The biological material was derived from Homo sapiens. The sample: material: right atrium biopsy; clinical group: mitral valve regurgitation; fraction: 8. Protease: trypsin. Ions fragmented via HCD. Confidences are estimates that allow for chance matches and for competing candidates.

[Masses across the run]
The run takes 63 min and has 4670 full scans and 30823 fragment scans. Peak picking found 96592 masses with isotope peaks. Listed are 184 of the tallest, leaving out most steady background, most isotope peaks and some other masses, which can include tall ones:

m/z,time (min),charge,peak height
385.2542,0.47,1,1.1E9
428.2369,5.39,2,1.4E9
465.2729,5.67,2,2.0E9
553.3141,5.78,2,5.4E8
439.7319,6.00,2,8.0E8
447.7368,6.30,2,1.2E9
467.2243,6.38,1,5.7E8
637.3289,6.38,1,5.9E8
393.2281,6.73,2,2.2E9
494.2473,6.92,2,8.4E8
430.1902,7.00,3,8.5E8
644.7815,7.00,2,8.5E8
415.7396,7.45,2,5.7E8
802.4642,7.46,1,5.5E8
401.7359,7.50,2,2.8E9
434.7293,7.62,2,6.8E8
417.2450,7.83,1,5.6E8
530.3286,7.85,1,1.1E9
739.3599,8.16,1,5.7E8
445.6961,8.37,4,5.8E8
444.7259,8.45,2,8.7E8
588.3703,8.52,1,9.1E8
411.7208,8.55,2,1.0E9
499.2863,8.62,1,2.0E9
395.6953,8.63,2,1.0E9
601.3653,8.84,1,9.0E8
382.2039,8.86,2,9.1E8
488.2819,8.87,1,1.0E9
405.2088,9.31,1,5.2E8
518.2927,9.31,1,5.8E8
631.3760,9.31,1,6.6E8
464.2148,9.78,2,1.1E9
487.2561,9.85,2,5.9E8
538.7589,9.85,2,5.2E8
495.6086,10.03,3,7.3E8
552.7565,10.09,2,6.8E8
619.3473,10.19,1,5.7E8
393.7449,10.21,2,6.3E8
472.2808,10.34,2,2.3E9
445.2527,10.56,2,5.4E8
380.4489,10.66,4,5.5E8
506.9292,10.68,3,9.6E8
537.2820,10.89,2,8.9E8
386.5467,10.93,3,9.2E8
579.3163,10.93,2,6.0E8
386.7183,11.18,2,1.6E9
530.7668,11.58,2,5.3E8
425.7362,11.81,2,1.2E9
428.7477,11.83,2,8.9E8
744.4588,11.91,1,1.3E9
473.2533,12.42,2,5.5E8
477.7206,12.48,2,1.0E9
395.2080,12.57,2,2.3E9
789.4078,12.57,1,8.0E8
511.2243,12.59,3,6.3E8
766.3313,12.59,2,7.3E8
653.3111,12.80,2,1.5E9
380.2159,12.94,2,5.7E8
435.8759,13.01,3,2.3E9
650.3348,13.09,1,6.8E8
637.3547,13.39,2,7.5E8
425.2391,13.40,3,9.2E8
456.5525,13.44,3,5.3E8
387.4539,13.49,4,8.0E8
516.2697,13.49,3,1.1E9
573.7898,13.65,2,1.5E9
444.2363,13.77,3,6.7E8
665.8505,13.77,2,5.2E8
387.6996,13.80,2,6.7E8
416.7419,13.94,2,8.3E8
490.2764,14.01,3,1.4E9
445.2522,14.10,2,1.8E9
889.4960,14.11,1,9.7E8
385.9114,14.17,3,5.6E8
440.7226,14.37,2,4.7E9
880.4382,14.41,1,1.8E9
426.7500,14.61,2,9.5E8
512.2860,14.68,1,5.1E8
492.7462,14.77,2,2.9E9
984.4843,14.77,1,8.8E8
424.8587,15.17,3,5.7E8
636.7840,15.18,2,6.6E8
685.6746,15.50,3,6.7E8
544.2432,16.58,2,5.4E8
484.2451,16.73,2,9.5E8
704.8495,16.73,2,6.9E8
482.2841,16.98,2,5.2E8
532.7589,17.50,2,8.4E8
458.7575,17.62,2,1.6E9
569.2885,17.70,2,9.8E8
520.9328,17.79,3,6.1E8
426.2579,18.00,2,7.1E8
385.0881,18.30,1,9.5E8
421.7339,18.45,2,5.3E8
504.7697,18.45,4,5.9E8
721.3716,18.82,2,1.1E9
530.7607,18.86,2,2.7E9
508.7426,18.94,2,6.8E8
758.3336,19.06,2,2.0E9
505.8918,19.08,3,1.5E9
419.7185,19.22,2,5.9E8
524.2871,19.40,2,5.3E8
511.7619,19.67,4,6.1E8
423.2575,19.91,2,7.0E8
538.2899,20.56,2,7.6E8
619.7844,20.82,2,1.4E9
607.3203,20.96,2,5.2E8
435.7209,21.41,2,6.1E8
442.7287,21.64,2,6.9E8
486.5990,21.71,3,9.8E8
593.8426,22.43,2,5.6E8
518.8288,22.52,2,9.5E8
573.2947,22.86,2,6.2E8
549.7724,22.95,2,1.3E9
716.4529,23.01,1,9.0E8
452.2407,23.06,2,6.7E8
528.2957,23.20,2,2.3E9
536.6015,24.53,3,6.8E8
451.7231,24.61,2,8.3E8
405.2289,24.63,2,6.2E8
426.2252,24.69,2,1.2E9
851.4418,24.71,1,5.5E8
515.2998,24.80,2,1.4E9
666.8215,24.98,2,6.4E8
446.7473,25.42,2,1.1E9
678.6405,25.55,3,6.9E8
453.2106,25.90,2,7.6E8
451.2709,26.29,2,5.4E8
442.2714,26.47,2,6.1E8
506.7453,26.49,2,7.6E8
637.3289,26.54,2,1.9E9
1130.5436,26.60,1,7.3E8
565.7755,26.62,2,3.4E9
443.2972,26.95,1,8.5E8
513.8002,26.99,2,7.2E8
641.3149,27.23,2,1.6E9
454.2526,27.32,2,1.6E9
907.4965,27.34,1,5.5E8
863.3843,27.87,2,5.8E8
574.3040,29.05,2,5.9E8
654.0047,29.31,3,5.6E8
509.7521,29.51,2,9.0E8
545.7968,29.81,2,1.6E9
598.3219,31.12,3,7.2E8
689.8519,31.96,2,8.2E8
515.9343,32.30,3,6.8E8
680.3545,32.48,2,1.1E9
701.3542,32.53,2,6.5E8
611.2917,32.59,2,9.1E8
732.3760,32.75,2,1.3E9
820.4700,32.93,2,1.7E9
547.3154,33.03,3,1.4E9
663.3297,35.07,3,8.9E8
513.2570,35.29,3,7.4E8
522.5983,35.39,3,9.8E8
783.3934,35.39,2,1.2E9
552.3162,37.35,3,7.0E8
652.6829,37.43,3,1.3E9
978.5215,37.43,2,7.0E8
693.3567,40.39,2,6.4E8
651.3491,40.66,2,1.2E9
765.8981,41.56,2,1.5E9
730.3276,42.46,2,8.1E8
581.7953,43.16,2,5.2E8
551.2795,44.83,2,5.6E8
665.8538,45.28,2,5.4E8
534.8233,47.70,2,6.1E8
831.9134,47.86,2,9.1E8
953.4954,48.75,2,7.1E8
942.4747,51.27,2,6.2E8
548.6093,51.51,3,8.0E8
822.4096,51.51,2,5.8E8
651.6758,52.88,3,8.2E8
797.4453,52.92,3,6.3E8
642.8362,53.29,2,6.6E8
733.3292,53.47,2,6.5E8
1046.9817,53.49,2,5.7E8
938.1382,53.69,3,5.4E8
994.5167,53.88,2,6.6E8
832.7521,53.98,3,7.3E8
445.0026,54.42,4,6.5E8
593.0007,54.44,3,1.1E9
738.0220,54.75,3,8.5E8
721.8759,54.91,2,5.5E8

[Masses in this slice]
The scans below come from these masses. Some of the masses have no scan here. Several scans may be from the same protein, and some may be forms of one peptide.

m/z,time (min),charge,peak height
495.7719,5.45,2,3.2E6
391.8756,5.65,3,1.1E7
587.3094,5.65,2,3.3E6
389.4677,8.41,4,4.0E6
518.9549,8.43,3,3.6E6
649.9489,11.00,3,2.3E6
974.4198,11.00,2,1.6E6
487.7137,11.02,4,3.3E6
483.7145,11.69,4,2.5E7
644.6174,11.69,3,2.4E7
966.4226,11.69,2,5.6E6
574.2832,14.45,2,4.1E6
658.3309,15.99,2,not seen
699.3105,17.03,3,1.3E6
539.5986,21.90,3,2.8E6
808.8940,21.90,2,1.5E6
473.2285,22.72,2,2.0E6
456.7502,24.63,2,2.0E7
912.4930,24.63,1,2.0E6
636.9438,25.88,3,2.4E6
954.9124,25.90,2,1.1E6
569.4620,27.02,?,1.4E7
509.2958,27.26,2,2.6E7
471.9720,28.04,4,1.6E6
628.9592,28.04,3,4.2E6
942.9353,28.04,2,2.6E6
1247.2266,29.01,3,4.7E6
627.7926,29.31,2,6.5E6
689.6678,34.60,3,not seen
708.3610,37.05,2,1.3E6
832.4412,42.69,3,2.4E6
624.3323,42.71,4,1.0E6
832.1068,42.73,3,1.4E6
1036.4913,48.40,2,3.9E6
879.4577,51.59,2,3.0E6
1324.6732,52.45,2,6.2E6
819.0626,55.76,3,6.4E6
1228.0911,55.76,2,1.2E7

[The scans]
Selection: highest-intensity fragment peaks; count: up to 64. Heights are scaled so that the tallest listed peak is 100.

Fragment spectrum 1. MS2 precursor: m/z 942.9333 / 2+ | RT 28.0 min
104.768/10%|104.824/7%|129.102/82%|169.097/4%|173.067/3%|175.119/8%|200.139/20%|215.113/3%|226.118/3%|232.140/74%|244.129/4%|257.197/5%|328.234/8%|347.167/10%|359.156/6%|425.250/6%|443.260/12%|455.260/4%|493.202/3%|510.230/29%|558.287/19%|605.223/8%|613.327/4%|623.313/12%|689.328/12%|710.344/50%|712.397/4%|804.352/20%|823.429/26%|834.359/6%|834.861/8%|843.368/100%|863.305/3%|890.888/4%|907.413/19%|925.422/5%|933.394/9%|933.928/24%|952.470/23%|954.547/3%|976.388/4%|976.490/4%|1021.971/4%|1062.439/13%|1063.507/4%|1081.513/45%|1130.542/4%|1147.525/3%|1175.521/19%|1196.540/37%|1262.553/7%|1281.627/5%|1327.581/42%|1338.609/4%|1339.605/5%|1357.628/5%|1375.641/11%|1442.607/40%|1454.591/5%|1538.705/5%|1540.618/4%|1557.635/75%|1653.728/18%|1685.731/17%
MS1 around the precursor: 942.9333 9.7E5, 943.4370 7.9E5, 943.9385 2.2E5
Annotation: 175.119: y1; 232.140: y2; 347.167: y3; 510.230: y4; 623.313: y5; 710.344: y6; 823.429: y7; 952.470: y8; 1081.513: y9; 1196.540: y10; 1327.581: y11; 1442.607: y12; 1557.635: y13; 1685.731: y14; 843.368: y14²⁺; 907.413: y15²⁺; 200.139: b2; 328.234: b3; 443.260: b4; 558.287: b5; 689.328: b6; 804.352: b7; 933.394: b8; 1062.439: b9; 1175.521: b10; 1262.553: b11; 1375.641: b12; 1538.705: b13; 1653.728: b14; 215.113: y2-NH3; 493.202: y4-NH3; 1063.507: y9-H2O; 1540.618: y13-NH3; 834.359: y14-H2O²⁺; 834.861: y14-NH3²⁺; 425.250: b4-H2O; 1357.628: b12-H2O; 1147.525: a10; 933.928: precursor-H2O²⁺; 244.129: internal KD; 257.197: internal KK; 359.156: internal KDD
Match: AKKDDMDEEISIYDGR
Posterior probability: 99%
Source protein: Calmegin (CLGN, O14967)

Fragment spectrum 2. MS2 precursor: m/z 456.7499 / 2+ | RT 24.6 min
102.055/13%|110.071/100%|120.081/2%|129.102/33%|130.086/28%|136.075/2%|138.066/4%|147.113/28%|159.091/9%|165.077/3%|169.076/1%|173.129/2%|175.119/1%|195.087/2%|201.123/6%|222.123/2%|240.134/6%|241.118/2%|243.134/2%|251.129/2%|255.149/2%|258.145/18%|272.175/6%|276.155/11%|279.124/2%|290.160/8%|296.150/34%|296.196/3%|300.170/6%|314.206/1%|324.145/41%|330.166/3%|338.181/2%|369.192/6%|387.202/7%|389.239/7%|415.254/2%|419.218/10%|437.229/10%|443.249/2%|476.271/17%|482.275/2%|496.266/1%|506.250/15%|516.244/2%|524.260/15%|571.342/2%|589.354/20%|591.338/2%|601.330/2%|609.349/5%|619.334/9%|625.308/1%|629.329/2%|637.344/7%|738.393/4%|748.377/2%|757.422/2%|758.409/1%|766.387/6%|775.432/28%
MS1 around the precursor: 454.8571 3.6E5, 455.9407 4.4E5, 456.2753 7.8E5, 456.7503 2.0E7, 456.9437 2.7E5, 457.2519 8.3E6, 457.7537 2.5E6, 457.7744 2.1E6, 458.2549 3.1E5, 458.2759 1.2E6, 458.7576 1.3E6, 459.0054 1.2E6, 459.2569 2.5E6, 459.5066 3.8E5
Annotation: 147.113: y1; 276.155: y2; 389.239: y3; 476.271: y4; 589.354: y5; 775.432: y6; 324.145: b2; 437.229: b3; 524.260: b4; 637.344: b5; 766.387: b6; 129.102: y1-H2O; 130.086: y1-NH3; 258.145: y2-H2O; 571.342: y5-H2O; 757.422: y6-H2O; 758.409: y6-NH3; 419.218: b3-H2O; 506.250: b4-H2O; 619.334: b5-H2O; 748.377: b6-H2O; 296.150: a2; 496.266: a4; 609.349: a5; 738.393: a6; 173.129: internal LS-CO; 201.123: internal LS; 243.134: internal LE; 272.175: internal WL-CO; 296.196: internal LSL-H2O; 300.170: internal WL; 314.206: internal LSL; 330.166: internal SLE; 369.192: internal WLS-H2O; 387.202: internal WLS; 443.249: internal LSLE; 102.055: imm(E); 110.071: imm(H); 159.091: imm(W)
Match: HWLSLEK
Posterior probability: 99%
Source protein: DnaJ homolog subfamily A member 4 (DNAJA4, Q8WW22)

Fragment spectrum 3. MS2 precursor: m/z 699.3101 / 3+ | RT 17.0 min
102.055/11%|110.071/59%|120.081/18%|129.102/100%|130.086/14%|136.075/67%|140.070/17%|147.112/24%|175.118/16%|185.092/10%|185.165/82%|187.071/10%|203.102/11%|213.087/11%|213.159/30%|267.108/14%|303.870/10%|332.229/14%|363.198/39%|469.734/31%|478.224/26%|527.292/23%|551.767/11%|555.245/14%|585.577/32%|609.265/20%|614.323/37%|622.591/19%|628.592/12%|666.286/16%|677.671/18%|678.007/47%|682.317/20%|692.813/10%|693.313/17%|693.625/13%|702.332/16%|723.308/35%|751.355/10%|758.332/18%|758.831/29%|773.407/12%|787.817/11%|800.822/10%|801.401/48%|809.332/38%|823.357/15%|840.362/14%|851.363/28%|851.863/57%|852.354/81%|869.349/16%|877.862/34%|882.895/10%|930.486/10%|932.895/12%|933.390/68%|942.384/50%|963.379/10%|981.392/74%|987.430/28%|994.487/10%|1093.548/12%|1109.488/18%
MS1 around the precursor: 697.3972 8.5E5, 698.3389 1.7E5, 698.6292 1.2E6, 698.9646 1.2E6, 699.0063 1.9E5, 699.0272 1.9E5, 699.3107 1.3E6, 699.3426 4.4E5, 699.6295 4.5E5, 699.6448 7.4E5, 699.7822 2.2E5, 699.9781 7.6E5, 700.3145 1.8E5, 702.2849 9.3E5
Annotation: 175.118: y1; 363.198: y3; 478.224: y4; 609.265: y5; 723.308: y6; 852.354: y7; 981.392: y8; 1109.488: y9; 555.245: y9²⁺; 809.332: y13²⁺; 877.862: y14²⁺; 585.577: y14³⁺; 942.384: y15²⁺; 628.592: y15³⁺; 666.286: y16³⁺; 213.159: b2; 840.362: b7; 987.430: b8; 963.379: y8-H2O; 800.822: y13-NH3²⁺; 869.349: y14-NH3²⁺; 185.165: a2; 267.108: internal EH; 102.055: imm(E); 110.071: imm(H); 120.081: imm(F)
Match: VIEHC[+57.0215]SNFKEENMDTSR
Posterior probability: 99%
Source protein: Protein zer-1 homolog (ZER1, Q7Z7L7)
Looks chimeric with: RGQTC[+57.0215]VVHYTGM[+15.9949]LEDGKK (3+, m/z 699.01): 147.112: y1; 332.229: y3; 702.332: b6; 801.401: b7; 994.487: y9

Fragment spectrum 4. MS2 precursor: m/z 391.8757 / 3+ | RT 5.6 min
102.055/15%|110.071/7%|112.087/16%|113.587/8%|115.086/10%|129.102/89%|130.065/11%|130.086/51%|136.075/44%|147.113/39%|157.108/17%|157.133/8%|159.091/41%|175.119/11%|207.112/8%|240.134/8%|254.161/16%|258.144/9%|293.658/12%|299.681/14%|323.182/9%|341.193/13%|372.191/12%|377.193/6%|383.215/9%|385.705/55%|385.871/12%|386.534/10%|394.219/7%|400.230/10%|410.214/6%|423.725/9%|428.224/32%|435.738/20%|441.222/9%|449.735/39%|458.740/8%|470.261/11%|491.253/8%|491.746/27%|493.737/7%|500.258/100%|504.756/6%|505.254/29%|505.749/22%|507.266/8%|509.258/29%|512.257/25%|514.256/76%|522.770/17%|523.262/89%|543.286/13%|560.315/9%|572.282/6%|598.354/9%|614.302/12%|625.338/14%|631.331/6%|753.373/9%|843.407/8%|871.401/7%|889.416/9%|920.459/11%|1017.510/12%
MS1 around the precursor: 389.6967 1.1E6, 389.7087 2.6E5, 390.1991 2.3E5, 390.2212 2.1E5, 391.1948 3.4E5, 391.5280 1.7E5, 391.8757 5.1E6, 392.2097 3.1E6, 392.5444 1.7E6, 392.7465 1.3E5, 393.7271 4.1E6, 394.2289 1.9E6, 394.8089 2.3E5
Annotation: 147.113: y1; 560.315: y4; 920.459: y7; 1017.510: y8; 509.258: y8²⁺; 254.161: b2; 341.193: b3; 428.224: b4; 614.302: b5; 385.705: b6²⁺; 449.735: b7²⁺; 514.256: b8²⁺; 129.102: y1-H2O; 130.086: y1-NH3; 258.144: y2-H2O; 543.286: y4-NH3; 500.258: y8-H2O²⁺; 323.182: b3-H2O; 410.214: b4-H2O; 753.373: b6-NH3; 377.193: b6-NH3²⁺; 441.222: b7-NH3²⁺; 505.254: b8-H2O²⁺; 400.230: a4; 385.871: precursor-H2O³⁺; 102.055: imm(E); 112.087: imm(R-NH3); 159.091: imm(W)
Match: RPSSWRQEK
Posterior probability: 99%
Source protein: Peptidyl-prolyl cis-trans isomerase NIMA-interacting 1 (PIN1, Q13526)

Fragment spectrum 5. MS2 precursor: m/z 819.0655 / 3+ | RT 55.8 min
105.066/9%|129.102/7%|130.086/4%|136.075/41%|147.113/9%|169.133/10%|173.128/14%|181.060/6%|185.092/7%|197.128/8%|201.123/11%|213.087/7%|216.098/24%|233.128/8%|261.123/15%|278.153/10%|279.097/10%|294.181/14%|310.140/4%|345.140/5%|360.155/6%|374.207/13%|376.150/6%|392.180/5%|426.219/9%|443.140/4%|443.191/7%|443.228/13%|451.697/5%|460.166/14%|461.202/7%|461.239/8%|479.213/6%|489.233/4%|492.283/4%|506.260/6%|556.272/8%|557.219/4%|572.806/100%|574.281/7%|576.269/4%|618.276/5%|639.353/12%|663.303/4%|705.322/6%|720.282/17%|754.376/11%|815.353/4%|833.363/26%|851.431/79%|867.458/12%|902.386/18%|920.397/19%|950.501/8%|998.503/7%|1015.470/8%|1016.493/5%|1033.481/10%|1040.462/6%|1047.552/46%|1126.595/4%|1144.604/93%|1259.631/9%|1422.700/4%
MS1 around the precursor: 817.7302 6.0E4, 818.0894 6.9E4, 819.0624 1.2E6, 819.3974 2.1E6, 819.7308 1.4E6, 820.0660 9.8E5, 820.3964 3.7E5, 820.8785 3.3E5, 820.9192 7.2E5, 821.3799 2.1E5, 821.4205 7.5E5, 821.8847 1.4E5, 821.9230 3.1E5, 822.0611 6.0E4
Annotation: 147.113: y1; 278.153: y2; 492.283: y4; 639.353: y5; 754.376: y6; 851.431: y7; 426.219: y7²⁺; 950.501: y8; 1047.552: y9; 1144.604: y10; 572.806: y10²⁺; 1259.631: y11; 1422.700: y12; 998.503: y17²⁺; 216.098: b2; 345.140: b3; 460.166: b4; 557.219: b5; 720.282: b6; 833.363: b7; 920.397: b8; 1033.481: b9; 129.102: y1-H2O; 130.086: y1-NH3; 261.123: y2-NH3; 374.207: y3-NH3; 1126.595: y10-H2O; 443.140: b4-NH3; 815.353: b7-H2O; 902.386: b8-H2O; 1015.470: b9-H2O; 169.133: internal PV-CO; 173.128: internal LS-CO; 185.092: internal DP-CO; 197.128: internal PV; 201.123: internal LS; 213.087: internal DP; 279.097: internal YD; 294.181: internal PPV; 310.140: internal DPP; 360.155: internal PDF; 376.150: internal DPY; 392.180: internal IYD; 461.202: internal PDFT; 461.239: internal PYLS; 479.213: internal SIYD; 489.233: internal DPYL; 506.260: internal PPVPD; 556.272: internal PVPDF; 705.322: internal PDFTIM; 136.075: imm(Y)
Match: SQEDPYLSIYDPPVPDFTIMK
Posterior probability: 99%
Source protein: Mannose-6-phosphate isomerase (MPI, P34949)

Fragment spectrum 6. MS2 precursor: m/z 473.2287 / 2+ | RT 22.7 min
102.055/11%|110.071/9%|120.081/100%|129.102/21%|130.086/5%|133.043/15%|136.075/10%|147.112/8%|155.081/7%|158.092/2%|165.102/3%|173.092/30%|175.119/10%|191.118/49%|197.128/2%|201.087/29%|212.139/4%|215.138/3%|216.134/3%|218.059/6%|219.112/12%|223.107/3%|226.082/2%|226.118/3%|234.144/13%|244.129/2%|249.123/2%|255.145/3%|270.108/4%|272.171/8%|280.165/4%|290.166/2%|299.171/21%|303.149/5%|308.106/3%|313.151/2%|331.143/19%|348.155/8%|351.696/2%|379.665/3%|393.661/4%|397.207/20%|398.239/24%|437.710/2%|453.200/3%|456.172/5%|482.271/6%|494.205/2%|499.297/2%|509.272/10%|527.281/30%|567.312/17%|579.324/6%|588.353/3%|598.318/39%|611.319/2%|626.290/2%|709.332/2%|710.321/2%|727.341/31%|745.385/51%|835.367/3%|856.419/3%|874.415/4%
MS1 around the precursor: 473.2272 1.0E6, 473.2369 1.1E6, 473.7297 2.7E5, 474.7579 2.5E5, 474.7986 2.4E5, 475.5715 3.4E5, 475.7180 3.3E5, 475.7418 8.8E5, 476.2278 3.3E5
Annotation: 147.112: y1; 234.144: y2; 397.207: y3; 567.312: y5; 727.341: y6; 874.415: y7; 437.710: y7²⁺; 219.112: b2; 129.102: y1-H2O; 130.086: y1-NH3; 216.134: y2-H2O; 709.332: y6-H2O; 710.321: y6-NH3; 191.118: a2; 331.143: internal C[+57.0215]GI; 494.205: internal C[+57.0215]GIY; 120.081: imm(F); 133.043: imm(C(cam)); 136.075: imm(Y)
Match: AFC[+57.0215]GIYSK
Posterior probability: 99%
Source protein: DDB1- and CUL4-associated factor 11 (DCAF11, Q8TEB1)

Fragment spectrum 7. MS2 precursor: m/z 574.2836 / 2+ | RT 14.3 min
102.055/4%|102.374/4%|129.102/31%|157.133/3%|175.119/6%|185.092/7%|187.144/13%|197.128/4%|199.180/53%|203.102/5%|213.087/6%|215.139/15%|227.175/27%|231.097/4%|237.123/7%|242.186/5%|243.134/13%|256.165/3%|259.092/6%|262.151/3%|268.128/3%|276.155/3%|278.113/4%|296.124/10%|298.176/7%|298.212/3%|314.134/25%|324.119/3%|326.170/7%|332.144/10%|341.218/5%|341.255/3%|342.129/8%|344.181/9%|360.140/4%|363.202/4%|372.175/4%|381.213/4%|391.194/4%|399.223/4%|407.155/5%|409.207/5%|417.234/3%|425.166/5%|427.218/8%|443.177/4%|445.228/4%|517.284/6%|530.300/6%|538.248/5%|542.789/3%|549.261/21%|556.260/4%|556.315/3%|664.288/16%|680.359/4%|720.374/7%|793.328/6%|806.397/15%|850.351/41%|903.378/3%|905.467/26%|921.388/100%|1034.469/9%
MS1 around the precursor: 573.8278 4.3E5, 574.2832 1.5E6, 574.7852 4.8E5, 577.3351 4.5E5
Annotation: 175.119: y1; 391.194: y3; 549.261: y5; 664.288: y6; 793.328: y7; 850.351: y8; 921.388: y9; 1034.469: y10; 227.175: b2; 298.212: b3; 903.378: y9-H2O; 199.180: a2; 102.055: imm(E)
Match: LLAGEDGTSER
Posterior probability: 99%
Source protein: LIM and calponin homology domains-containing protein 1 (LIMCH1, Q9UPQ0)

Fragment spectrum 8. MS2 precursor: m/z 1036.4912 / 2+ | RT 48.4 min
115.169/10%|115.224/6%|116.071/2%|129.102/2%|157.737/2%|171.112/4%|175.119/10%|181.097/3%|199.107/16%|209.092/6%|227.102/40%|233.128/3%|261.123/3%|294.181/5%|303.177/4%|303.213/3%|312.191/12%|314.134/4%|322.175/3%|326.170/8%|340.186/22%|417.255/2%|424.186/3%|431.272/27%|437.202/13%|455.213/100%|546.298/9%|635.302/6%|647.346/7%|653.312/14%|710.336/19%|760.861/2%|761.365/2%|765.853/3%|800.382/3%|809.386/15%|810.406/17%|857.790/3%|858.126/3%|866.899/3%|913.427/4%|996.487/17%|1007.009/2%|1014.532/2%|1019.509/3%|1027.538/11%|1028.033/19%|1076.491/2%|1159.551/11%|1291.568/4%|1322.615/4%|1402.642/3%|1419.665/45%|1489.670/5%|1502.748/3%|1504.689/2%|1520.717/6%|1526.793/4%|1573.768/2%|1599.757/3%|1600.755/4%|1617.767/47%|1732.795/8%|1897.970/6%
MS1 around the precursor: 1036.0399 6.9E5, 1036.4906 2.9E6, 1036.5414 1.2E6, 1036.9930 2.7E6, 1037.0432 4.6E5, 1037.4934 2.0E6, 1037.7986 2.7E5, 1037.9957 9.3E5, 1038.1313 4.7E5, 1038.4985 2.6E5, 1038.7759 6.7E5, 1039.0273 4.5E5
Annotation: no ion series assigned
Match: not identified

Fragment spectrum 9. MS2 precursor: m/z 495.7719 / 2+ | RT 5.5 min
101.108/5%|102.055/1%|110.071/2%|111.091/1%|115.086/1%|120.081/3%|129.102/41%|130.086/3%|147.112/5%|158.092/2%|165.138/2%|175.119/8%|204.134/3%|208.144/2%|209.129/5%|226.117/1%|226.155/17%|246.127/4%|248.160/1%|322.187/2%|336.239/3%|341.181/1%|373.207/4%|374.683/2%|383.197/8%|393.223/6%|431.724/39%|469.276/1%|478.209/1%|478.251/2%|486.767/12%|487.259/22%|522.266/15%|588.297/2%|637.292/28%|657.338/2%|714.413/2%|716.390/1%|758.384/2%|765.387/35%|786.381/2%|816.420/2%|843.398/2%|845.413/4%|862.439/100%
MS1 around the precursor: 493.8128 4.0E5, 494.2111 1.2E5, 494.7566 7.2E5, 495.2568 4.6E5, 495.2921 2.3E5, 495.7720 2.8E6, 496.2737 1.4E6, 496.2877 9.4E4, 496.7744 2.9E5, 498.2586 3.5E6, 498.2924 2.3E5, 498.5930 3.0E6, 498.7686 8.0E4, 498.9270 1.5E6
Annotation: 175.119: y1; 322.187: y2; 393.223: y3; 522.266: y4; 637.292: y5; 765.387: y6; 383.197: y6²⁺; 862.439: y7; 431.724: y7²⁺; 226.155: b2; 469.276: b4; 816.420: b7; 158.092: y1-NH3; 374.683: y6-NH3²⁺; 845.413: y7-NH3; 208.144: b2-H2O; 209.129: b2-NH3; 336.239: b3-H2O; 101.108: a1; 486.767: precursor-H2O²⁺; 487.259: precursor-NH3²⁺; 341.181: internal PKD; 102.055: imm(E); 120.081: imm(F)
Match: KPKDEAFR
Posterior probability: 99%
Source protein: Signal transducer and activator of transcription 6 (STAT6, P42226)

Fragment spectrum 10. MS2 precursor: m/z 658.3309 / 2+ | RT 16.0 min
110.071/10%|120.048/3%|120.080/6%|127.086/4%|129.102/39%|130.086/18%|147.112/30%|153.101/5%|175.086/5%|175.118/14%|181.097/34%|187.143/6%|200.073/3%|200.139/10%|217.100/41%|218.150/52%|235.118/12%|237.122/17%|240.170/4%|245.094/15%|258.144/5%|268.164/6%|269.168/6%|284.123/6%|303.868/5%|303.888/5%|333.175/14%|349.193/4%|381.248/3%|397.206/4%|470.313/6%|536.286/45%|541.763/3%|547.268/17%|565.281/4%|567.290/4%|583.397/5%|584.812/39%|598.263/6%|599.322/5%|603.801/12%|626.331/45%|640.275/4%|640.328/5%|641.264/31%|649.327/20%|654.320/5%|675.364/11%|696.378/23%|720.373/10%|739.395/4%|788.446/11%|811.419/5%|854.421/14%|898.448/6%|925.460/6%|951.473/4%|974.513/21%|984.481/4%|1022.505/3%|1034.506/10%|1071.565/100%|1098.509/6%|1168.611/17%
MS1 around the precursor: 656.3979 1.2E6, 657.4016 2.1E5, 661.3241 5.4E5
Annotation: 147.112: y1; 218.150: y2; 333.175: y3; 547.268: y5; 675.364: y6; 788.446: y7; 974.513: y9; 1071.565: y10; 536.286: y10²⁺; 1168.611: y11; 584.812: y11²⁺; 245.094: b2; 1098.509: b10; 129.102: y1-H2O; 130.086: y1-NH3; 200.139: y2-H2O; 181.097: b2-CH4SO; 1034.506: b10-CH4SO; 120.048: a1; 217.100: a2; 626.331: precursor-CH4SO²⁺; 649.327: precursor-H2O²⁺; 284.123: internal PGE; 397.206: internal PGEI
Match: M[+15.9949]PPGEIKVDDAK
Posterior probability: 99%
Source protein: NADH dehydrogenase [ubiquinone] iron-sulfur protein 2, mitochondrial (NDUFS2, O75306)

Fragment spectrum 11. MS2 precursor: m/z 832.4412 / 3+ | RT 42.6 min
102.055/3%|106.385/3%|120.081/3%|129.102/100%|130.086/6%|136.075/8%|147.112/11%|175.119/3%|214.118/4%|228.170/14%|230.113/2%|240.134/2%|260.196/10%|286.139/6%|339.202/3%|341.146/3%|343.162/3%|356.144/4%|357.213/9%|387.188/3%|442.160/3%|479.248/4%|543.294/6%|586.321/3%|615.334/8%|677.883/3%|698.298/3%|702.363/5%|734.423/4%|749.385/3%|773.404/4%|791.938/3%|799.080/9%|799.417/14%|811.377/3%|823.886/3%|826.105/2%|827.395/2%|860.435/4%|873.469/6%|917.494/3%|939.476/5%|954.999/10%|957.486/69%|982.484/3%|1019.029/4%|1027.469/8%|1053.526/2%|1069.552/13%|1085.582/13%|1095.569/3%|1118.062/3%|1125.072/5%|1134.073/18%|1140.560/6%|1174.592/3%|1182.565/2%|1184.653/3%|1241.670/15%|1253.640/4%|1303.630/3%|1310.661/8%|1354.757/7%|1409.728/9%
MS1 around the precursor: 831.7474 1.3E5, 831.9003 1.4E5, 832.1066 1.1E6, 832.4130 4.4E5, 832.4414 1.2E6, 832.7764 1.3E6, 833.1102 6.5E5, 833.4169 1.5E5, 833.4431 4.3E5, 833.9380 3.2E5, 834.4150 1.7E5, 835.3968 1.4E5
Annotation: 147.112: y1; 260.196: y2; 615.334: y5; 702.363: y6; 773.404: y7; 860.435: y8; 957.486: y9; 479.248: y9²⁺; 1085.582: y10; 543.294: y10²⁺; 1184.653: y11; 1241.670: y12; 1354.757: y13; 677.883: y13²⁺; 734.423: y14²⁺; 791.938: y15²⁺; 873.469: y16²⁺; 954.999: y17²⁺; 1019.029: y18²⁺; 1069.552: y19²⁺; 1134.073: y20²⁺; 799.080: y21³⁺; 228.170: b2; 357.213: b3; 586.321: b5; 749.385: b6; 1027.469: b8; 1140.560: b9; 1253.640: b10; 1310.661: b11; 1409.728: b12; 1118.062: b20²⁺; 1174.592: b21²⁺; 129.102: y1-H2O; 130.086: y1-NH3; 939.476: y9-H2O; 1125.072: y20-H2O²⁺; 339.202: b3-H2O; 826.105: precursor-H2O³⁺; 230.113: internal TQ; 343.162: internal PSAS; 356.144: internal PEE; 442.160: internal YYD; 102.055: imm(E); 136.075: imm(Y); 799.417: y21³⁺ M+1
Match: VKETQYYDILGVKPSASPEEIK picked at isotope +1
Posterior probability: 99%
Source protein: DnaJ homolog subfamily A member 4 (DNAJA4, Q8WW22)

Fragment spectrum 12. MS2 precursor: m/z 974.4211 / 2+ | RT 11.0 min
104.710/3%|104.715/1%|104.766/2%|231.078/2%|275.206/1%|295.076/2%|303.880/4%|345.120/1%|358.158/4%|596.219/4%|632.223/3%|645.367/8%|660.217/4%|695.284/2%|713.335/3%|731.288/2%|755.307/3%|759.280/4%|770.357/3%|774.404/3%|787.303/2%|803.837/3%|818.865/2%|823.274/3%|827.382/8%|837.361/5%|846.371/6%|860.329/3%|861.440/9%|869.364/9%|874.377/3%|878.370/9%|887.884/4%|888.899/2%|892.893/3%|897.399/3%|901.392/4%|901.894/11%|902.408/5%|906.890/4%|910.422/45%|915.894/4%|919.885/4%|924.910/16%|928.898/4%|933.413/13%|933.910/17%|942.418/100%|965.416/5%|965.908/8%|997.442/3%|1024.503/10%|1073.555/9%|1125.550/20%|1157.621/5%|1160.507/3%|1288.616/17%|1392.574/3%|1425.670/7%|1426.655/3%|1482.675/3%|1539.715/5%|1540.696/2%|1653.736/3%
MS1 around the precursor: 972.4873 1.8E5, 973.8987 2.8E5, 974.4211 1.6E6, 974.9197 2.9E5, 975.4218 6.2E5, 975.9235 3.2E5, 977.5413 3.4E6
Annotation: 645.367: y5; 774.404: y6; 861.440: y7; 1024.503: y8; 1125.550: y9; 1288.616: y10; 1425.670: y11; 713.335: y11²⁺; 1482.675: y12; 1539.715: y13; 770.357: y13²⁺; 1653.736: y14; 827.382: y14²⁺; 295.076: b2; 660.217: b6; 823.274: b7; 787.303: b13²⁺; 818.865: y14-NH3²⁺; 231.078: b2-CH4SO; 345.120: b3-CH4SO; 596.219: b6-CH4SO; 759.280: b7-CH4SO; 860.329: b8-CH4SO; 632.223: a6; 942.418: precursor-CH4SO²⁺; 965.416: precursor-H2O²⁺; 965.908: precursor-NH3²⁺
Match: M[+15.9949]M[+15.9949]NGGHYTYSENRVEK
Posterior probability: 99%
Source protein: Parkinson disease protein 7 (PARK7, Q99497)

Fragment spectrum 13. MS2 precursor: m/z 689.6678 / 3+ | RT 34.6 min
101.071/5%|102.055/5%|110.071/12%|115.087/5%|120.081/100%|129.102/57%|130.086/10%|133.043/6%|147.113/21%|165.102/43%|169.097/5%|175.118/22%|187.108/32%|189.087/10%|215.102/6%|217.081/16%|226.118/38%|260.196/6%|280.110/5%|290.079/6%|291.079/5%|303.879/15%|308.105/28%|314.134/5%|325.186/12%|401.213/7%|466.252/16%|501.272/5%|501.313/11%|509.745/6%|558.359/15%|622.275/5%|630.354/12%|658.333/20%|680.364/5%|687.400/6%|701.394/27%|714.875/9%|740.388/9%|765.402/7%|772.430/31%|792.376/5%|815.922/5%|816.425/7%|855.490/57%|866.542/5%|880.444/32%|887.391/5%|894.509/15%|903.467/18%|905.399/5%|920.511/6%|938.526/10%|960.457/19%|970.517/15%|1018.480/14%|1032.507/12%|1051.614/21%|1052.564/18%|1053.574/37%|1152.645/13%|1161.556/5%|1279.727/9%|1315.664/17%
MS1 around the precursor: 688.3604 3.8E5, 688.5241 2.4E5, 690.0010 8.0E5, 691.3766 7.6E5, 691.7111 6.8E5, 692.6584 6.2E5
Annotation: 147.113: y1; 260.196: y2; 558.359: y5; 687.400: y6; 855.490: y8; 970.517: y9; 1315.664: y12; 658.333: y12²⁺; 714.875: y13²⁺; 765.402: y14²⁺; 815.922: y15²⁺; 880.444: y16²⁺; 960.457: y17²⁺; 308.105: b2; 129.102: y1-H2O; 130.086: y1-NH3; 280.110: a2; 101.071: imm(Q); 102.055: imm(E); 120.081: imm(F); 133.043: imm(C(cam)); 816.425: y15²⁺ M+1
Match: FC[+57.0215]ETTIGC[+57.0215]KDPAQ[+0.9840]GQLLK
Posterior probability: 98%
Source protein: Glycerol-3-phosphate dehydrogenase [NAD(+)], cytoplasmic (GPD1, P21695)

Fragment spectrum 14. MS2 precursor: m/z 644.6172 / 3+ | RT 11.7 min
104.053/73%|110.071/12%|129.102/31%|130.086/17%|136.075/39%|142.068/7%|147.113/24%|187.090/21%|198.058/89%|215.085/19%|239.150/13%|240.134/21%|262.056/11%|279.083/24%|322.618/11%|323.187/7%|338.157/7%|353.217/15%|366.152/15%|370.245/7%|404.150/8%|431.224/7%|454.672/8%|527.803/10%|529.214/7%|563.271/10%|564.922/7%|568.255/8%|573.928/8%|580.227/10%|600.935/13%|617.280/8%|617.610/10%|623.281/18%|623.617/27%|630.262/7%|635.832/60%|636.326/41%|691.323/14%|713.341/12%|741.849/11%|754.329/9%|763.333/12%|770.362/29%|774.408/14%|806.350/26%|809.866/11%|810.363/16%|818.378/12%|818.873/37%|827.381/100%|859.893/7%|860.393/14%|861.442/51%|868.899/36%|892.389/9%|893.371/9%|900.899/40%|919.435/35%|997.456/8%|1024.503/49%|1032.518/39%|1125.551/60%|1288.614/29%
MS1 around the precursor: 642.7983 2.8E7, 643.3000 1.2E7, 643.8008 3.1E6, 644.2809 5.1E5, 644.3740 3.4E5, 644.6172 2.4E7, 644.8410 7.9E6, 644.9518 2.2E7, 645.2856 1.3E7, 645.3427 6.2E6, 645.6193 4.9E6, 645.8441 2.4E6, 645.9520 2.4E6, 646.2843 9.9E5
Relative to scan 12, this peptide measures about 16.00 Da lighter. The peaks in common include that scan's y6, y7, y8, y9, y10, y11²⁺, y13²⁺ and y14²⁺. Shifted by that mass: scan 12's b2 to 279.083.
Annotation: 147.113: y1; 323.187: y5²⁺; 774.408: y6; 861.442: y7; 431.224: y7²⁺; 1024.503: y8; 1125.551: y9; 1288.614: y10; 713.341: y11²⁺; 741.849: y12²⁺; 770.362: y13²⁺; 827.381: y14²⁺; 900.899: y15²⁺; 600.935: y15³⁺; 279.083: b2; 322.618: b6²⁺; 404.150: b7²⁺; 454.672: b8²⁺; 893.371: b15²⁺; 129.102: y1-H2O; 130.086: y1-NH3; 818.378: y14-H2O²⁺; 818.873: y14-NH3²⁺; 868.899: y15-CH4SO²⁺; 892.389: y15-NH3²⁺; 215.085: b2-CH4SO; 580.227: b6-CH4SO; 623.281: precursor-CH4SO³⁺; 366.152: internal NGGH; 104.053: imm(M); 110.071: imm(H); 136.075: imm(Y); 623.617: precursor-CH4SO³⁺ M+1
Match: MM[+15.9949]NGGHYTYSENRVEK
Posterior probability: 95%
Source protein: Parkinson disease protein 7 (PARK7, Q99497)

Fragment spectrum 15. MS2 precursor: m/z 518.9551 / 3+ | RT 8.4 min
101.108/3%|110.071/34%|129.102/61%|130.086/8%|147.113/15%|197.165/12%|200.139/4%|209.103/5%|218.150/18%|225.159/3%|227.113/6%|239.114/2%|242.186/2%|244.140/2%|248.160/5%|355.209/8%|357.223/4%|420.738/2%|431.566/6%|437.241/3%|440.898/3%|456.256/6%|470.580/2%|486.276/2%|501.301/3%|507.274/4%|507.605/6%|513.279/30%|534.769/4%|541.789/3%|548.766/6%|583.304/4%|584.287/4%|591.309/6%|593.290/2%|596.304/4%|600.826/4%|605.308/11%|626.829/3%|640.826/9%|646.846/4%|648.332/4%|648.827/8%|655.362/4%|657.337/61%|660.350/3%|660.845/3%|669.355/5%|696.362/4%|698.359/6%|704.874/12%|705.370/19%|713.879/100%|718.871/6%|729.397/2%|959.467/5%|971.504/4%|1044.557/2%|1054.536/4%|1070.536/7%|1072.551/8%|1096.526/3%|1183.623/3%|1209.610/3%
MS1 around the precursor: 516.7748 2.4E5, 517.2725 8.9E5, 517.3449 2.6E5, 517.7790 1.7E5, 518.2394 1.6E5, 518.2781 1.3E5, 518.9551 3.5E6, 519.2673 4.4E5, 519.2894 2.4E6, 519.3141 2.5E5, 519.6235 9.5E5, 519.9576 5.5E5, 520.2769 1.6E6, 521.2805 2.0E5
Annotation: 147.113: y1; 218.150: y2; 355.209: y3; 456.256: y4; 698.359: y6; 1070.536: y9; 657.337: y11²⁺; 713.879: y12²⁺; 242.186: b2; 486.276: b8²⁺; 600.826: b10²⁺; 669.355: b11²⁺; 704.874: b12²⁺; 129.102: y1-H2O; 130.086: y1-NH3; 200.139: y2-H2O; 1209.610: y10-NH3; 605.308: y10-NH3²⁺; 648.332: y11-H2O²⁺; 648.827: y11-NH3²⁺; 705.370: y12-NH3²⁺; 225.159: b2-NH3; 420.738: b7-NH3²⁺; 541.789: b9-NH3²⁺; 1183.623: b10-NH3; 660.350: b11-H2O²⁺; 660.845: b11-NH3²⁺; 696.362: b12-NH3²⁺; 101.108: a1; 513.279: precursor-NH3³⁺; 209.103: internal HA; 239.114: internal TH; 244.140: internal SR; 357.223: internal LSR; 110.071: imm(H)
Match: KLSRPFQNQTHAK
Posterior probability: 99%
Source protein: Mitogen-activated protein kinase 9 (MAPK9, P45984) (or a close relative)

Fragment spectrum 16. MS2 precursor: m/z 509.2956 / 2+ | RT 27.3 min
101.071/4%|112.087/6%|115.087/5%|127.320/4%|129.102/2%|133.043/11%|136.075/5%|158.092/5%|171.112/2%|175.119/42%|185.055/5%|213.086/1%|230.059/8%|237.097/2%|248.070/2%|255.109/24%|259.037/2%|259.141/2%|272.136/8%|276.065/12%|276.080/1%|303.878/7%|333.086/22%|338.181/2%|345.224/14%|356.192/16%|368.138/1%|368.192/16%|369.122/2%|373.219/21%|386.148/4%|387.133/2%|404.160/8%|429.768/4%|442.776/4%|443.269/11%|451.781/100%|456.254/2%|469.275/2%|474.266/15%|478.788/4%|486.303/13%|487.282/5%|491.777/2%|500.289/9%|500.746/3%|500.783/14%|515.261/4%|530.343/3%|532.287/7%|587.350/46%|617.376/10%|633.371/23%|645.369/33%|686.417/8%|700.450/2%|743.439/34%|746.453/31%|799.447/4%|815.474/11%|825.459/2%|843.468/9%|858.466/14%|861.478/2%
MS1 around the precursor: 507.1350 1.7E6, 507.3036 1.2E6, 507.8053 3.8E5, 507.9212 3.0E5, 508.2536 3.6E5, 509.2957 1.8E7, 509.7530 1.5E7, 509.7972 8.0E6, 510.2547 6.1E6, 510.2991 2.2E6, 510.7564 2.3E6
Annotation: 175.119: y1; 373.219: y3; 486.303: y4; 633.371: y5; 746.453: y6; 451.781: y7²⁺; 272.136: b2; 532.287: b4; 645.369: b5; 843.468: b7; 158.092: y1-NH3; 259.141: y2-NH3; 356.192: y3-NH3; 469.275: y4-NH3; 442.776: y7-H2O²⁺; 443.269: y7-NH3²⁺; 255.109: b2-NH3; 368.192: b3-NH3; 515.261: b4-NH3; 825.459: b7-H2O; 617.376: a5; 815.474: a7; 500.289: precursor-H2O²⁺; 500.783: precursor-NH3²⁺; 530.343: internal RLFL; 112.087: imm(R-NH3)
Match: DRLFLPTR
Posterior probability: 99%
Source protein: Mannose-6-phosphate isomerase (MPI, P34949)

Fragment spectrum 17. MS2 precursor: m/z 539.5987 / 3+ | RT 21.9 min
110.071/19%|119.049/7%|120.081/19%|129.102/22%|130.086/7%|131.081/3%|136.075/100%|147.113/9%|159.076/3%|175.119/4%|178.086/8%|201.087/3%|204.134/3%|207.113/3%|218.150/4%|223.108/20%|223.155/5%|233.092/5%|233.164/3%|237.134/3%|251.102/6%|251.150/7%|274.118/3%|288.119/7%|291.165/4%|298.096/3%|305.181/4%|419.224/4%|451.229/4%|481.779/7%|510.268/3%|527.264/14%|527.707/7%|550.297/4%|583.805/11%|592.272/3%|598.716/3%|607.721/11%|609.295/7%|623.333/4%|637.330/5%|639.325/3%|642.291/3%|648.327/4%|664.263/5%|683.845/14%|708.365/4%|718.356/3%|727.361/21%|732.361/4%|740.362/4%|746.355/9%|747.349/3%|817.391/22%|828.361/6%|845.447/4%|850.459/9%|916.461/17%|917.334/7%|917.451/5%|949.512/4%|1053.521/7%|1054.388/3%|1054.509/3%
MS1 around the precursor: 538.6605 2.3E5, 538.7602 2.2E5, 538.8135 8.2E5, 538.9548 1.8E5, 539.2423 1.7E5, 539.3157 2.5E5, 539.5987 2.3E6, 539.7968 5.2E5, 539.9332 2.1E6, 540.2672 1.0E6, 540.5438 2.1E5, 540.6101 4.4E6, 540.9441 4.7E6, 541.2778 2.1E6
Annotation: 147.113: y1; 218.150: y2; 305.181: y3; 419.224: y4; 609.295: y5; 746.355: y6; 817.391: y7; 916.461: y8; 1053.521: y9; 527.264: y9²⁺; 583.805: y10²⁺; 648.327: y11²⁺; 683.845: y12²⁺; 727.361: y13²⁺; 251.102: b2; 129.102: y1-H2O; 130.086: y1-NH3; 592.272: y5-NH3; 639.325: y11-H2O²⁺; 718.356: y13-H2O²⁺; 233.092: b2-H2O; 223.108: a2; 131.081: internal SA-CO; 159.076: internal SA; 201.087: internal AE; 223.155: internal LH-CO; 237.134: internal HV; 251.150: internal LH; 288.119: internal SAE; 451.229: internal AELH; 110.071: imm(H); 136.075: imm(Y)
Match: YSAELHVAHW[+3.9949]NSAK
Posterior probability: 90%
Source protein: Carbonic anhydrase 1 (CA1, P00915)

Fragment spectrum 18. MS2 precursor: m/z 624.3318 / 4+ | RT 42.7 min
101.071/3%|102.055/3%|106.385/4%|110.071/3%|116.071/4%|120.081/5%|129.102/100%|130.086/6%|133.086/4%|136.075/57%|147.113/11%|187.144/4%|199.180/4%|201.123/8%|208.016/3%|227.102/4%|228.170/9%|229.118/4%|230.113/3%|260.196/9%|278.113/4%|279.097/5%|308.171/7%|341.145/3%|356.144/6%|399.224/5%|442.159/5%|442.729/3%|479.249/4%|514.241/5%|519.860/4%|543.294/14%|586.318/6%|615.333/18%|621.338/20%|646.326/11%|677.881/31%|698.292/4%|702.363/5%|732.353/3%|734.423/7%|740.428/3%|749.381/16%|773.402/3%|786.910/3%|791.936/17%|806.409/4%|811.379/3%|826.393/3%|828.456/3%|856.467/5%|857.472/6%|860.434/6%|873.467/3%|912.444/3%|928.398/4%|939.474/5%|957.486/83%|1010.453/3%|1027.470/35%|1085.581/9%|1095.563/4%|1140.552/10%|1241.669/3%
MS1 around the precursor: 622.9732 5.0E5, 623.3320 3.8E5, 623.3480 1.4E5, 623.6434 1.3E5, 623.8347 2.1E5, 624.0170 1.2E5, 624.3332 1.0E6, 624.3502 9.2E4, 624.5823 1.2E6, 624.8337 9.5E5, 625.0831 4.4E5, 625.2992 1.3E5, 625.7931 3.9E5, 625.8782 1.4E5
Annotation: 147.113: y1; 260.196: y2; 615.333: y5; 308.171: y5²⁺; 702.363: y6; 773.402: y7; 860.434: y8; 957.486: y9; 479.249: y9²⁺; 1085.581: y10; 543.294: y10²⁺; 1241.669: y12; 621.338: y12²⁺; 677.881: y13²⁺; 734.423: y14²⁺; 791.936: y15²⁺; 873.467: y16²⁺; 228.170: b2; 586.318: b5; 749.381: b6; 912.444: b7; 1027.470: b8; 514.241: b8²⁺; 1140.552: b9; 129.102: y1-H2O; 130.086: y1-NH3; 939.474: y9-H2O; 732.353: b6-NH3; 1010.453: b8-NH3; 201.123: internal DI-CO; 227.102: internal PE; 229.118: internal DI; 230.113: internal TQ; 279.097: internal YD; 356.144: internal PEE; 399.224: internal DILG; 442.159: internal YYD; 101.071: imm(Q); 102.055: imm(E); 136.075: imm(Y)
Match: VKETQYYDILGVKPSASPEEIK
Posterior probability: 99%
Source protein: DnaJ homolog subfamily A member 4 (DNAJA4, Q8WW22)

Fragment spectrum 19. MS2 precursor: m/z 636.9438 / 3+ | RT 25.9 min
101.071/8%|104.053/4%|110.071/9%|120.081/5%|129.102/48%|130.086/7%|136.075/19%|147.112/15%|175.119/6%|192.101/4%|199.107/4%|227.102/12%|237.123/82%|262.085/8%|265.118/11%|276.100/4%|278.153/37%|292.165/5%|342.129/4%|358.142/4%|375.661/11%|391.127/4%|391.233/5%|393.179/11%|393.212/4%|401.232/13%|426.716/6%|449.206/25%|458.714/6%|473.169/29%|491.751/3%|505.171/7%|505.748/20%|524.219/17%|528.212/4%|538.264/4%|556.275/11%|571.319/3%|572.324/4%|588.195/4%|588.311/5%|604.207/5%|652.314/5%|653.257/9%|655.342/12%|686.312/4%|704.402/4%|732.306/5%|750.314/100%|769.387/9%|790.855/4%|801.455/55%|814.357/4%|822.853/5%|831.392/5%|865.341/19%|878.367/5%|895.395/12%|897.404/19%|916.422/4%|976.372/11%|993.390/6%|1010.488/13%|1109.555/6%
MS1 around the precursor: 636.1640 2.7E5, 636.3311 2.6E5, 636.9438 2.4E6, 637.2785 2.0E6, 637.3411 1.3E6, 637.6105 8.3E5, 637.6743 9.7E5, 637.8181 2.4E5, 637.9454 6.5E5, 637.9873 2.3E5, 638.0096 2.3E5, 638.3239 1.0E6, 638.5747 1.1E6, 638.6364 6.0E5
Annotation: 147.112: y1; 278.153: y2; 393.179: y3; 524.219: y4; 653.257: y5; 750.314: y6; 375.661: y6²⁺; 865.341: y7; 993.390: y8; 822.853: y13²⁺; 265.118: b2; 393.212: b3; 556.275: b4; 655.342: b5; 769.387: b6; 916.422: b7; 458.714: b7²⁺; 129.102: y1-H2O; 130.086: y1-NH3; 732.306: y6-H2O; 976.372: y8-NH3; 790.855: y13-CH4SO²⁺; 538.264: b4-H2O; 237.123: a2; 199.107: internal PE-CO; 227.102: internal PE; 262.085: internal NM[+15.9949]; 276.100: internal M[+15.9949]Q; 292.165: internal YK; 342.129: internal DPE; 358.142: internal PEM; 391.127: internal M[+15.9949]QD; 391.233: internal KYV; 473.169: internal DPEM; 505.171: internal NM[+15.9949]QD; 604.207: internal PEMDM; 101.071: imm(Q); 104.053: imm(M); 136.075: imm(Y)
Match: TYKYVNM[+15.9949]QDPEMDMK
Posterior probability: 99%
Source protein: NADH dehydrogenase [ubiquinone] iron-sulfur protein 8, mitochondrial (NDUFS8, O00217)

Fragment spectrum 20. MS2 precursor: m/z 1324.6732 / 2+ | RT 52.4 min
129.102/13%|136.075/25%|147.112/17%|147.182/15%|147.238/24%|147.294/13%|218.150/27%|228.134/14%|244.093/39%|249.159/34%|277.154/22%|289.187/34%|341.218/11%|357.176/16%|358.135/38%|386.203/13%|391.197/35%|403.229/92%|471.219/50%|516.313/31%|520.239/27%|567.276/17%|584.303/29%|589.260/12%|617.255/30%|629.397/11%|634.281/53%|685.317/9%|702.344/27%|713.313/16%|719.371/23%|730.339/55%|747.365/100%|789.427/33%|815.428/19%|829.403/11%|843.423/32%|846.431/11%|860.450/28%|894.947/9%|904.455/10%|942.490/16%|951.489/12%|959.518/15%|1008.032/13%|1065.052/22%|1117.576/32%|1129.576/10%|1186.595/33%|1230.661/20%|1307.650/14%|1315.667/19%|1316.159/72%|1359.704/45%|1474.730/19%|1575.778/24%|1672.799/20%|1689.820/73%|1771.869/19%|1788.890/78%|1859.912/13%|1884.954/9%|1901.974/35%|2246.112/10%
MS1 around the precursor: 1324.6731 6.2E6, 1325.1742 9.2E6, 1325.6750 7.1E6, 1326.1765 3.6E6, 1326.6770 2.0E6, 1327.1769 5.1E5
Annotation: 147.112: y1; 218.150: y2; 289.187: y3; 403.229: y4; 516.313: y5; 629.397: y6; 789.427: y7; 904.455: y8; 1117.576: y10; 1230.661: y11; 1359.704: y12; 1474.730: y13; 1575.778: y14; 1689.820: y15; 1788.890: y16; 894.947: y16²⁺; 1901.974: y17; 951.489: y17²⁺; 1008.032: y18²⁺; 1065.052: y19²⁺; 1129.576: y20²⁺; 1186.595: y21²⁺; 277.154: b2; 391.197: b3; 520.239: b4; 634.281: b5; 747.365: b6; 860.450: b7; 959.518: b8; 1859.912: b16; 2246.112: b19; 129.102: y1-H2O; 386.203: y4-NH3; 1672.799: y15-NH3; 1771.869: y16-NH3; 1884.954: y17-NH3; 617.255: b5-NH3; 730.339: b6-NH3; 843.423: b7-NH3; 942.490: b8-NH3; 249.159: a2; 719.371: a6; 1315.667: precursor-H2O²⁺; 1316.159: precursor-NH3²⁺; 228.134: internal IN; 244.093: internal NE; 341.218: internal NLI; 357.176: internal INE; 358.135: internal NEN; 471.219: internal INEN; 136.075: imm(Y)
Match: YINENLIVNTDELGRDC[+57.0215]LINAAK
Posterior probability: 99%
Source protein: T-complex protein 1 subunit alpha (TCP1, P17987)

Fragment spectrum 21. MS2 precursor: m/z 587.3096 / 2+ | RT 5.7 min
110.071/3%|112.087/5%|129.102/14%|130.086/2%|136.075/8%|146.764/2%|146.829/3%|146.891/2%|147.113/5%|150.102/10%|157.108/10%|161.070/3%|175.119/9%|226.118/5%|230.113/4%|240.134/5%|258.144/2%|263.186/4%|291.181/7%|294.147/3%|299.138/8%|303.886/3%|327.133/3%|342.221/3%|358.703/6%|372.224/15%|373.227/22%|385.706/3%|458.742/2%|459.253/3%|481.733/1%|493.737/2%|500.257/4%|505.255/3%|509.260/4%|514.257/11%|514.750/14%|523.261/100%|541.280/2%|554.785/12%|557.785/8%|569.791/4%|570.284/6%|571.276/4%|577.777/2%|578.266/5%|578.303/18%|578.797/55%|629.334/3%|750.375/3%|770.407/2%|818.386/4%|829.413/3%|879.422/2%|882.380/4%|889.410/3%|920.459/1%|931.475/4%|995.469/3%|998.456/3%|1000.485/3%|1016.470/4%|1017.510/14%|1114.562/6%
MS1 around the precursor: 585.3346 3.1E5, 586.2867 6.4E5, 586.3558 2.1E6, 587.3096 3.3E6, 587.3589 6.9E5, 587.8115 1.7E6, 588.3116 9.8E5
The same neutral mass as scan 4, in a different charge state and at about the same time. Recurring here: that scan's b6²⁺, b8²⁺, y1, y7, y8 and y8²⁺.
Annotation: 147.113: y1; 920.459: y7; 1017.510: y8; 509.260: y8²⁺; 770.407: b6; 385.706: b6²⁺; 514.257: b8²⁺; 129.102: y1-H2O; 130.086: y1-NH3; 258.144: y2-H2O; 1000.485: y8-NH3; 500.257: y8-H2O²⁺; 299.138: b5-NH3²⁺; 505.255: b8-H2O²⁺; 578.303: precursor-H2O²⁺; 578.797: precursor-NH3²⁺; 112.087: imm(R-NH3)
Match: RPSSWRQEK
Posterior probability: 95%
Source protein: Peptidyl-prolyl cis-trans isomerase NIMA-interacting 1 (PIN1, Q13526)

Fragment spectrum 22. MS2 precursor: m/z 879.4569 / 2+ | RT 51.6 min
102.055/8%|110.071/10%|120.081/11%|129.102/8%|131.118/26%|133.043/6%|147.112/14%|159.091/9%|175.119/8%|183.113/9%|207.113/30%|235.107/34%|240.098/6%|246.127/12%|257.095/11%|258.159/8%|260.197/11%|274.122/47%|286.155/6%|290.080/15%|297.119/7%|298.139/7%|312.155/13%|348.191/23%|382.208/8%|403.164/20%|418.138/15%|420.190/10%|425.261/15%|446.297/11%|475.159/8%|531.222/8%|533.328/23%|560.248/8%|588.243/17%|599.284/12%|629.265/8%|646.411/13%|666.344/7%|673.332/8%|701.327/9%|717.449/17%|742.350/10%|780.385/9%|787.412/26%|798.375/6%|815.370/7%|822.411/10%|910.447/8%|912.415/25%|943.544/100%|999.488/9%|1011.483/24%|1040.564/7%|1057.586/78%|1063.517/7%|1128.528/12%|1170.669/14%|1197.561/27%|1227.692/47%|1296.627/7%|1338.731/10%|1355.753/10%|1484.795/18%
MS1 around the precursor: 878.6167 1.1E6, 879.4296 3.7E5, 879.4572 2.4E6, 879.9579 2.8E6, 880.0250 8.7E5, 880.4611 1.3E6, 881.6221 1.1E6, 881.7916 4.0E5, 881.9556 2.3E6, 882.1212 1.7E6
Annotation: 147.112: y1; 260.197: y2; 446.297: y4; 533.328: y5; 646.411: y6; 717.449: y7; 943.544: y9; 1057.586: y10; 1170.669: y11; 1227.692: y12; 1355.753: y13; 1484.795: y14; 274.122: b2; 403.164: b3; 531.222: b4; 588.243: b5; 701.327: b6; 815.370: b7; 912.415: b8; 129.102: y1-H2O; 1040.564: y10-NH3; 1338.731: y13-NH3; 246.127: a2; 560.248: a5; 673.332: a6; 290.080: internal C[+57.0215]E; 298.139: internal PEA; 382.208: internal GINP; 418.138: internal C[+57.0215]EQ; 475.159: internal C[+57.0215]EQG; 102.055: imm(E); 133.043: imm(C(cam))
Match: LC[+57.0215]EQGINPEALSSVIK
Posterior probability: 99%
Source protein: Mitotic-spindle organizing protein 1 (MZT1, Q08AG7)

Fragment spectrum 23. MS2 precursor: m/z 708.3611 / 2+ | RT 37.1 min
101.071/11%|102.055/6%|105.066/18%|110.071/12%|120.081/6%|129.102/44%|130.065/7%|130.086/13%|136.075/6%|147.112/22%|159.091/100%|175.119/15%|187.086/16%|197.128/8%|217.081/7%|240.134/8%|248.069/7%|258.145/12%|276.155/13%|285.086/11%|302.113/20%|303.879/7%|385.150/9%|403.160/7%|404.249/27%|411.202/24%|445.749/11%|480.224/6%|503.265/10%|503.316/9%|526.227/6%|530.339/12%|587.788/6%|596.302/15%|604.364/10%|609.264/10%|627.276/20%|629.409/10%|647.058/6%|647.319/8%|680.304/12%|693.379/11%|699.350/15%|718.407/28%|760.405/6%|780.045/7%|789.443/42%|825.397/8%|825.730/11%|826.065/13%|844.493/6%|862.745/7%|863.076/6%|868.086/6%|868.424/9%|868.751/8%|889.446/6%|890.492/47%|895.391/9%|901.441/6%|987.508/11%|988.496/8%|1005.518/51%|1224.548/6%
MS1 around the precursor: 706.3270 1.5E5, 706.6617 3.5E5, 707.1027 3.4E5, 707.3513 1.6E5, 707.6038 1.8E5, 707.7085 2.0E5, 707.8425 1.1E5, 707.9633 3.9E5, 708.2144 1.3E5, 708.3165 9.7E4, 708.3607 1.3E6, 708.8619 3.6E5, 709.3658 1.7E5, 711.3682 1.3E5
Annotation: 147.112: y1; 276.155: y2; 404.249: y3; 503.316: y4; 604.364: y5; 718.407: y6; 789.443: y7; 890.492: y8; 445.749: y8²⁺; 1005.518: y9; 503.265: y9²⁺; 596.302: y10²⁺; 411.202: b3; 526.227: b4; 627.276: b5; 129.102: y1-H2O; 130.086: y1-NH3; 258.145: y2-H2O; 987.508: y9-H2O; 988.496: y9-NH3; 587.788: y10-NH3²⁺; 609.264: b5-H2O; 680.304: b6-H2O; 895.391: b8-H2O; 197.128: a2; 699.350: precursor-H2O²⁺; 217.081: internal DT; 302.113: internal WD; 385.150: internal WDT-H2O; 403.160: internal WDT; 101.071: imm(Q); 102.055: imm(E); 159.091: imm(W)
Match: [-17.0265]-QLWDTANTVKEK
Posterior probability: 99%
Source protein: Glycogen [starch] synthase, muscle (GYS1, P13807)

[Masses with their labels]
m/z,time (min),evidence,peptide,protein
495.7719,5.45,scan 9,KPKDEAFR,STAT6
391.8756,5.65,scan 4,RPSSWRQEK,PIN1
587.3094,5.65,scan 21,RPSSWRQEK,PIN1
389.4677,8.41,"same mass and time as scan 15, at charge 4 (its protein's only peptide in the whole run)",KLSRPFQNQTHAK,MAPK9 (or a close relative) (rests on one peptide)
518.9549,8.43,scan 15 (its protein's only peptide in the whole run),KLSRPFQNQTHAK,MAPK9 (or a close relative) (rests on one peptide)
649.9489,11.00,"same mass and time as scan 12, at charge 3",M[+15.9949]M[+15.9949]NGGHYTYSENRVEK,PARK7
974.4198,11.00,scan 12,M[+15.9949]M[+15.9949]NGGHYTYSENRVEK,PARK7
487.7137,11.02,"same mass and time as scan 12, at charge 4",M[+15.9949]M[+15.9949]NGGHYTYSENRVEK,PARK7
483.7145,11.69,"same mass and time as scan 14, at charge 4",MM[+15.9949]NGGHYTYSENRVEK,PARK7
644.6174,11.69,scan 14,MM[+15.9949]NGGHYTYSENRVEK,PARK7
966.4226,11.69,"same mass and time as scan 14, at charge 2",MM[+15.9949]NGGHYTYSENRVEK,PARK7
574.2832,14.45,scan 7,LLAGEDGTSER,LIMCH1
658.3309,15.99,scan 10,M[+15.9949]PPGEIKVDDAK,NDUFS2
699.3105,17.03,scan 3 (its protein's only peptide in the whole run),VIEHC[+57.0215]SNFKEENMDTSR,ZER1 (rests on one peptide)
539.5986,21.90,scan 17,YSAELHVAHW[+3.9949]NSAK,CA1
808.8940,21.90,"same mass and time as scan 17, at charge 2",YSAELHVAHW[+3.9949]NSAK,CA1
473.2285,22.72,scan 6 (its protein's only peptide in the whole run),AFC[+57.0215]GIYSK,DCAF11 (rests on one peptide)
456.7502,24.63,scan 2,HWLSLEK,DNAJA4
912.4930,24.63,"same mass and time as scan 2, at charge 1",HWLSLEK,DNAJA4
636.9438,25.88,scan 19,TYKYVNM[+15.9949]QDPEMDMK,NDUFS8
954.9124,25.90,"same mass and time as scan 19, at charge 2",TYKYVNM[+15.9949]QDPEMDMK,NDUFS8
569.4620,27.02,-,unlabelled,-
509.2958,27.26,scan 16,DRLFLPTR,MPI
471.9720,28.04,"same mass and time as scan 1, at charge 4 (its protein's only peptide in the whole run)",AKKDDMDEEISIYDGR,CLGN (rests on one peptide)
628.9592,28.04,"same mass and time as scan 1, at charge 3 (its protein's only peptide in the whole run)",AKKDDMDEEISIYDGR,CLGN (rests on one peptide)
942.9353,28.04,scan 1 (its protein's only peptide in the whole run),AKKDDMDEEISIYDGR,CLGN (rests on one peptide)
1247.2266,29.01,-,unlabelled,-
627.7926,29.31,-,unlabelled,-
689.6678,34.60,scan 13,FC[+57.0215]ETTIGC[+57.0215]KDPAQ[+0.9840]GQLLK,GPD1
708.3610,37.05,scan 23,[-17.0265]-QLWDTANTVKEK,GYS1
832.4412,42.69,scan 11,VKETQYYDILGVKPSASPEEIK picked at isotope +1,DNAJA4
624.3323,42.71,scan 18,VKETQYYDILGVKPSASPEEIK,DNAJA4
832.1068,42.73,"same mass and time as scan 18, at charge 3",VKETQYYDILGVKPSASPEEIK,DNAJA4
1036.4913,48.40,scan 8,unlabelled,-
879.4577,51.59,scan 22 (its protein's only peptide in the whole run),LC[+57.0215]EQGINPEALSSVIK,MZT1 (rests on one peptide)
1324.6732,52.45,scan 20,YINENLIVNTDELGRDC[+57.0215]LINAAK,TCP1
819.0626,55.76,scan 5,SQEDPYLSIYDPPVPDFTIMK,MPI
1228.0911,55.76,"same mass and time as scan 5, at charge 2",SQEDPYLSIYDPPVPDFTIMK,MPI

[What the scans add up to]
- Scans 2, 11 and 18: 2 peptides of DnaJ homolog subfamily A member 4 (DNAJA4, Q8WW22). These scans cover residues 2-23 and 333-339 of its 397 residues.
- Scans 5 and 16: 2 peptides of Mannose-6-phosphate isomerase (MPI, P34949). These scans cover residues 321-349 of its 423 residues.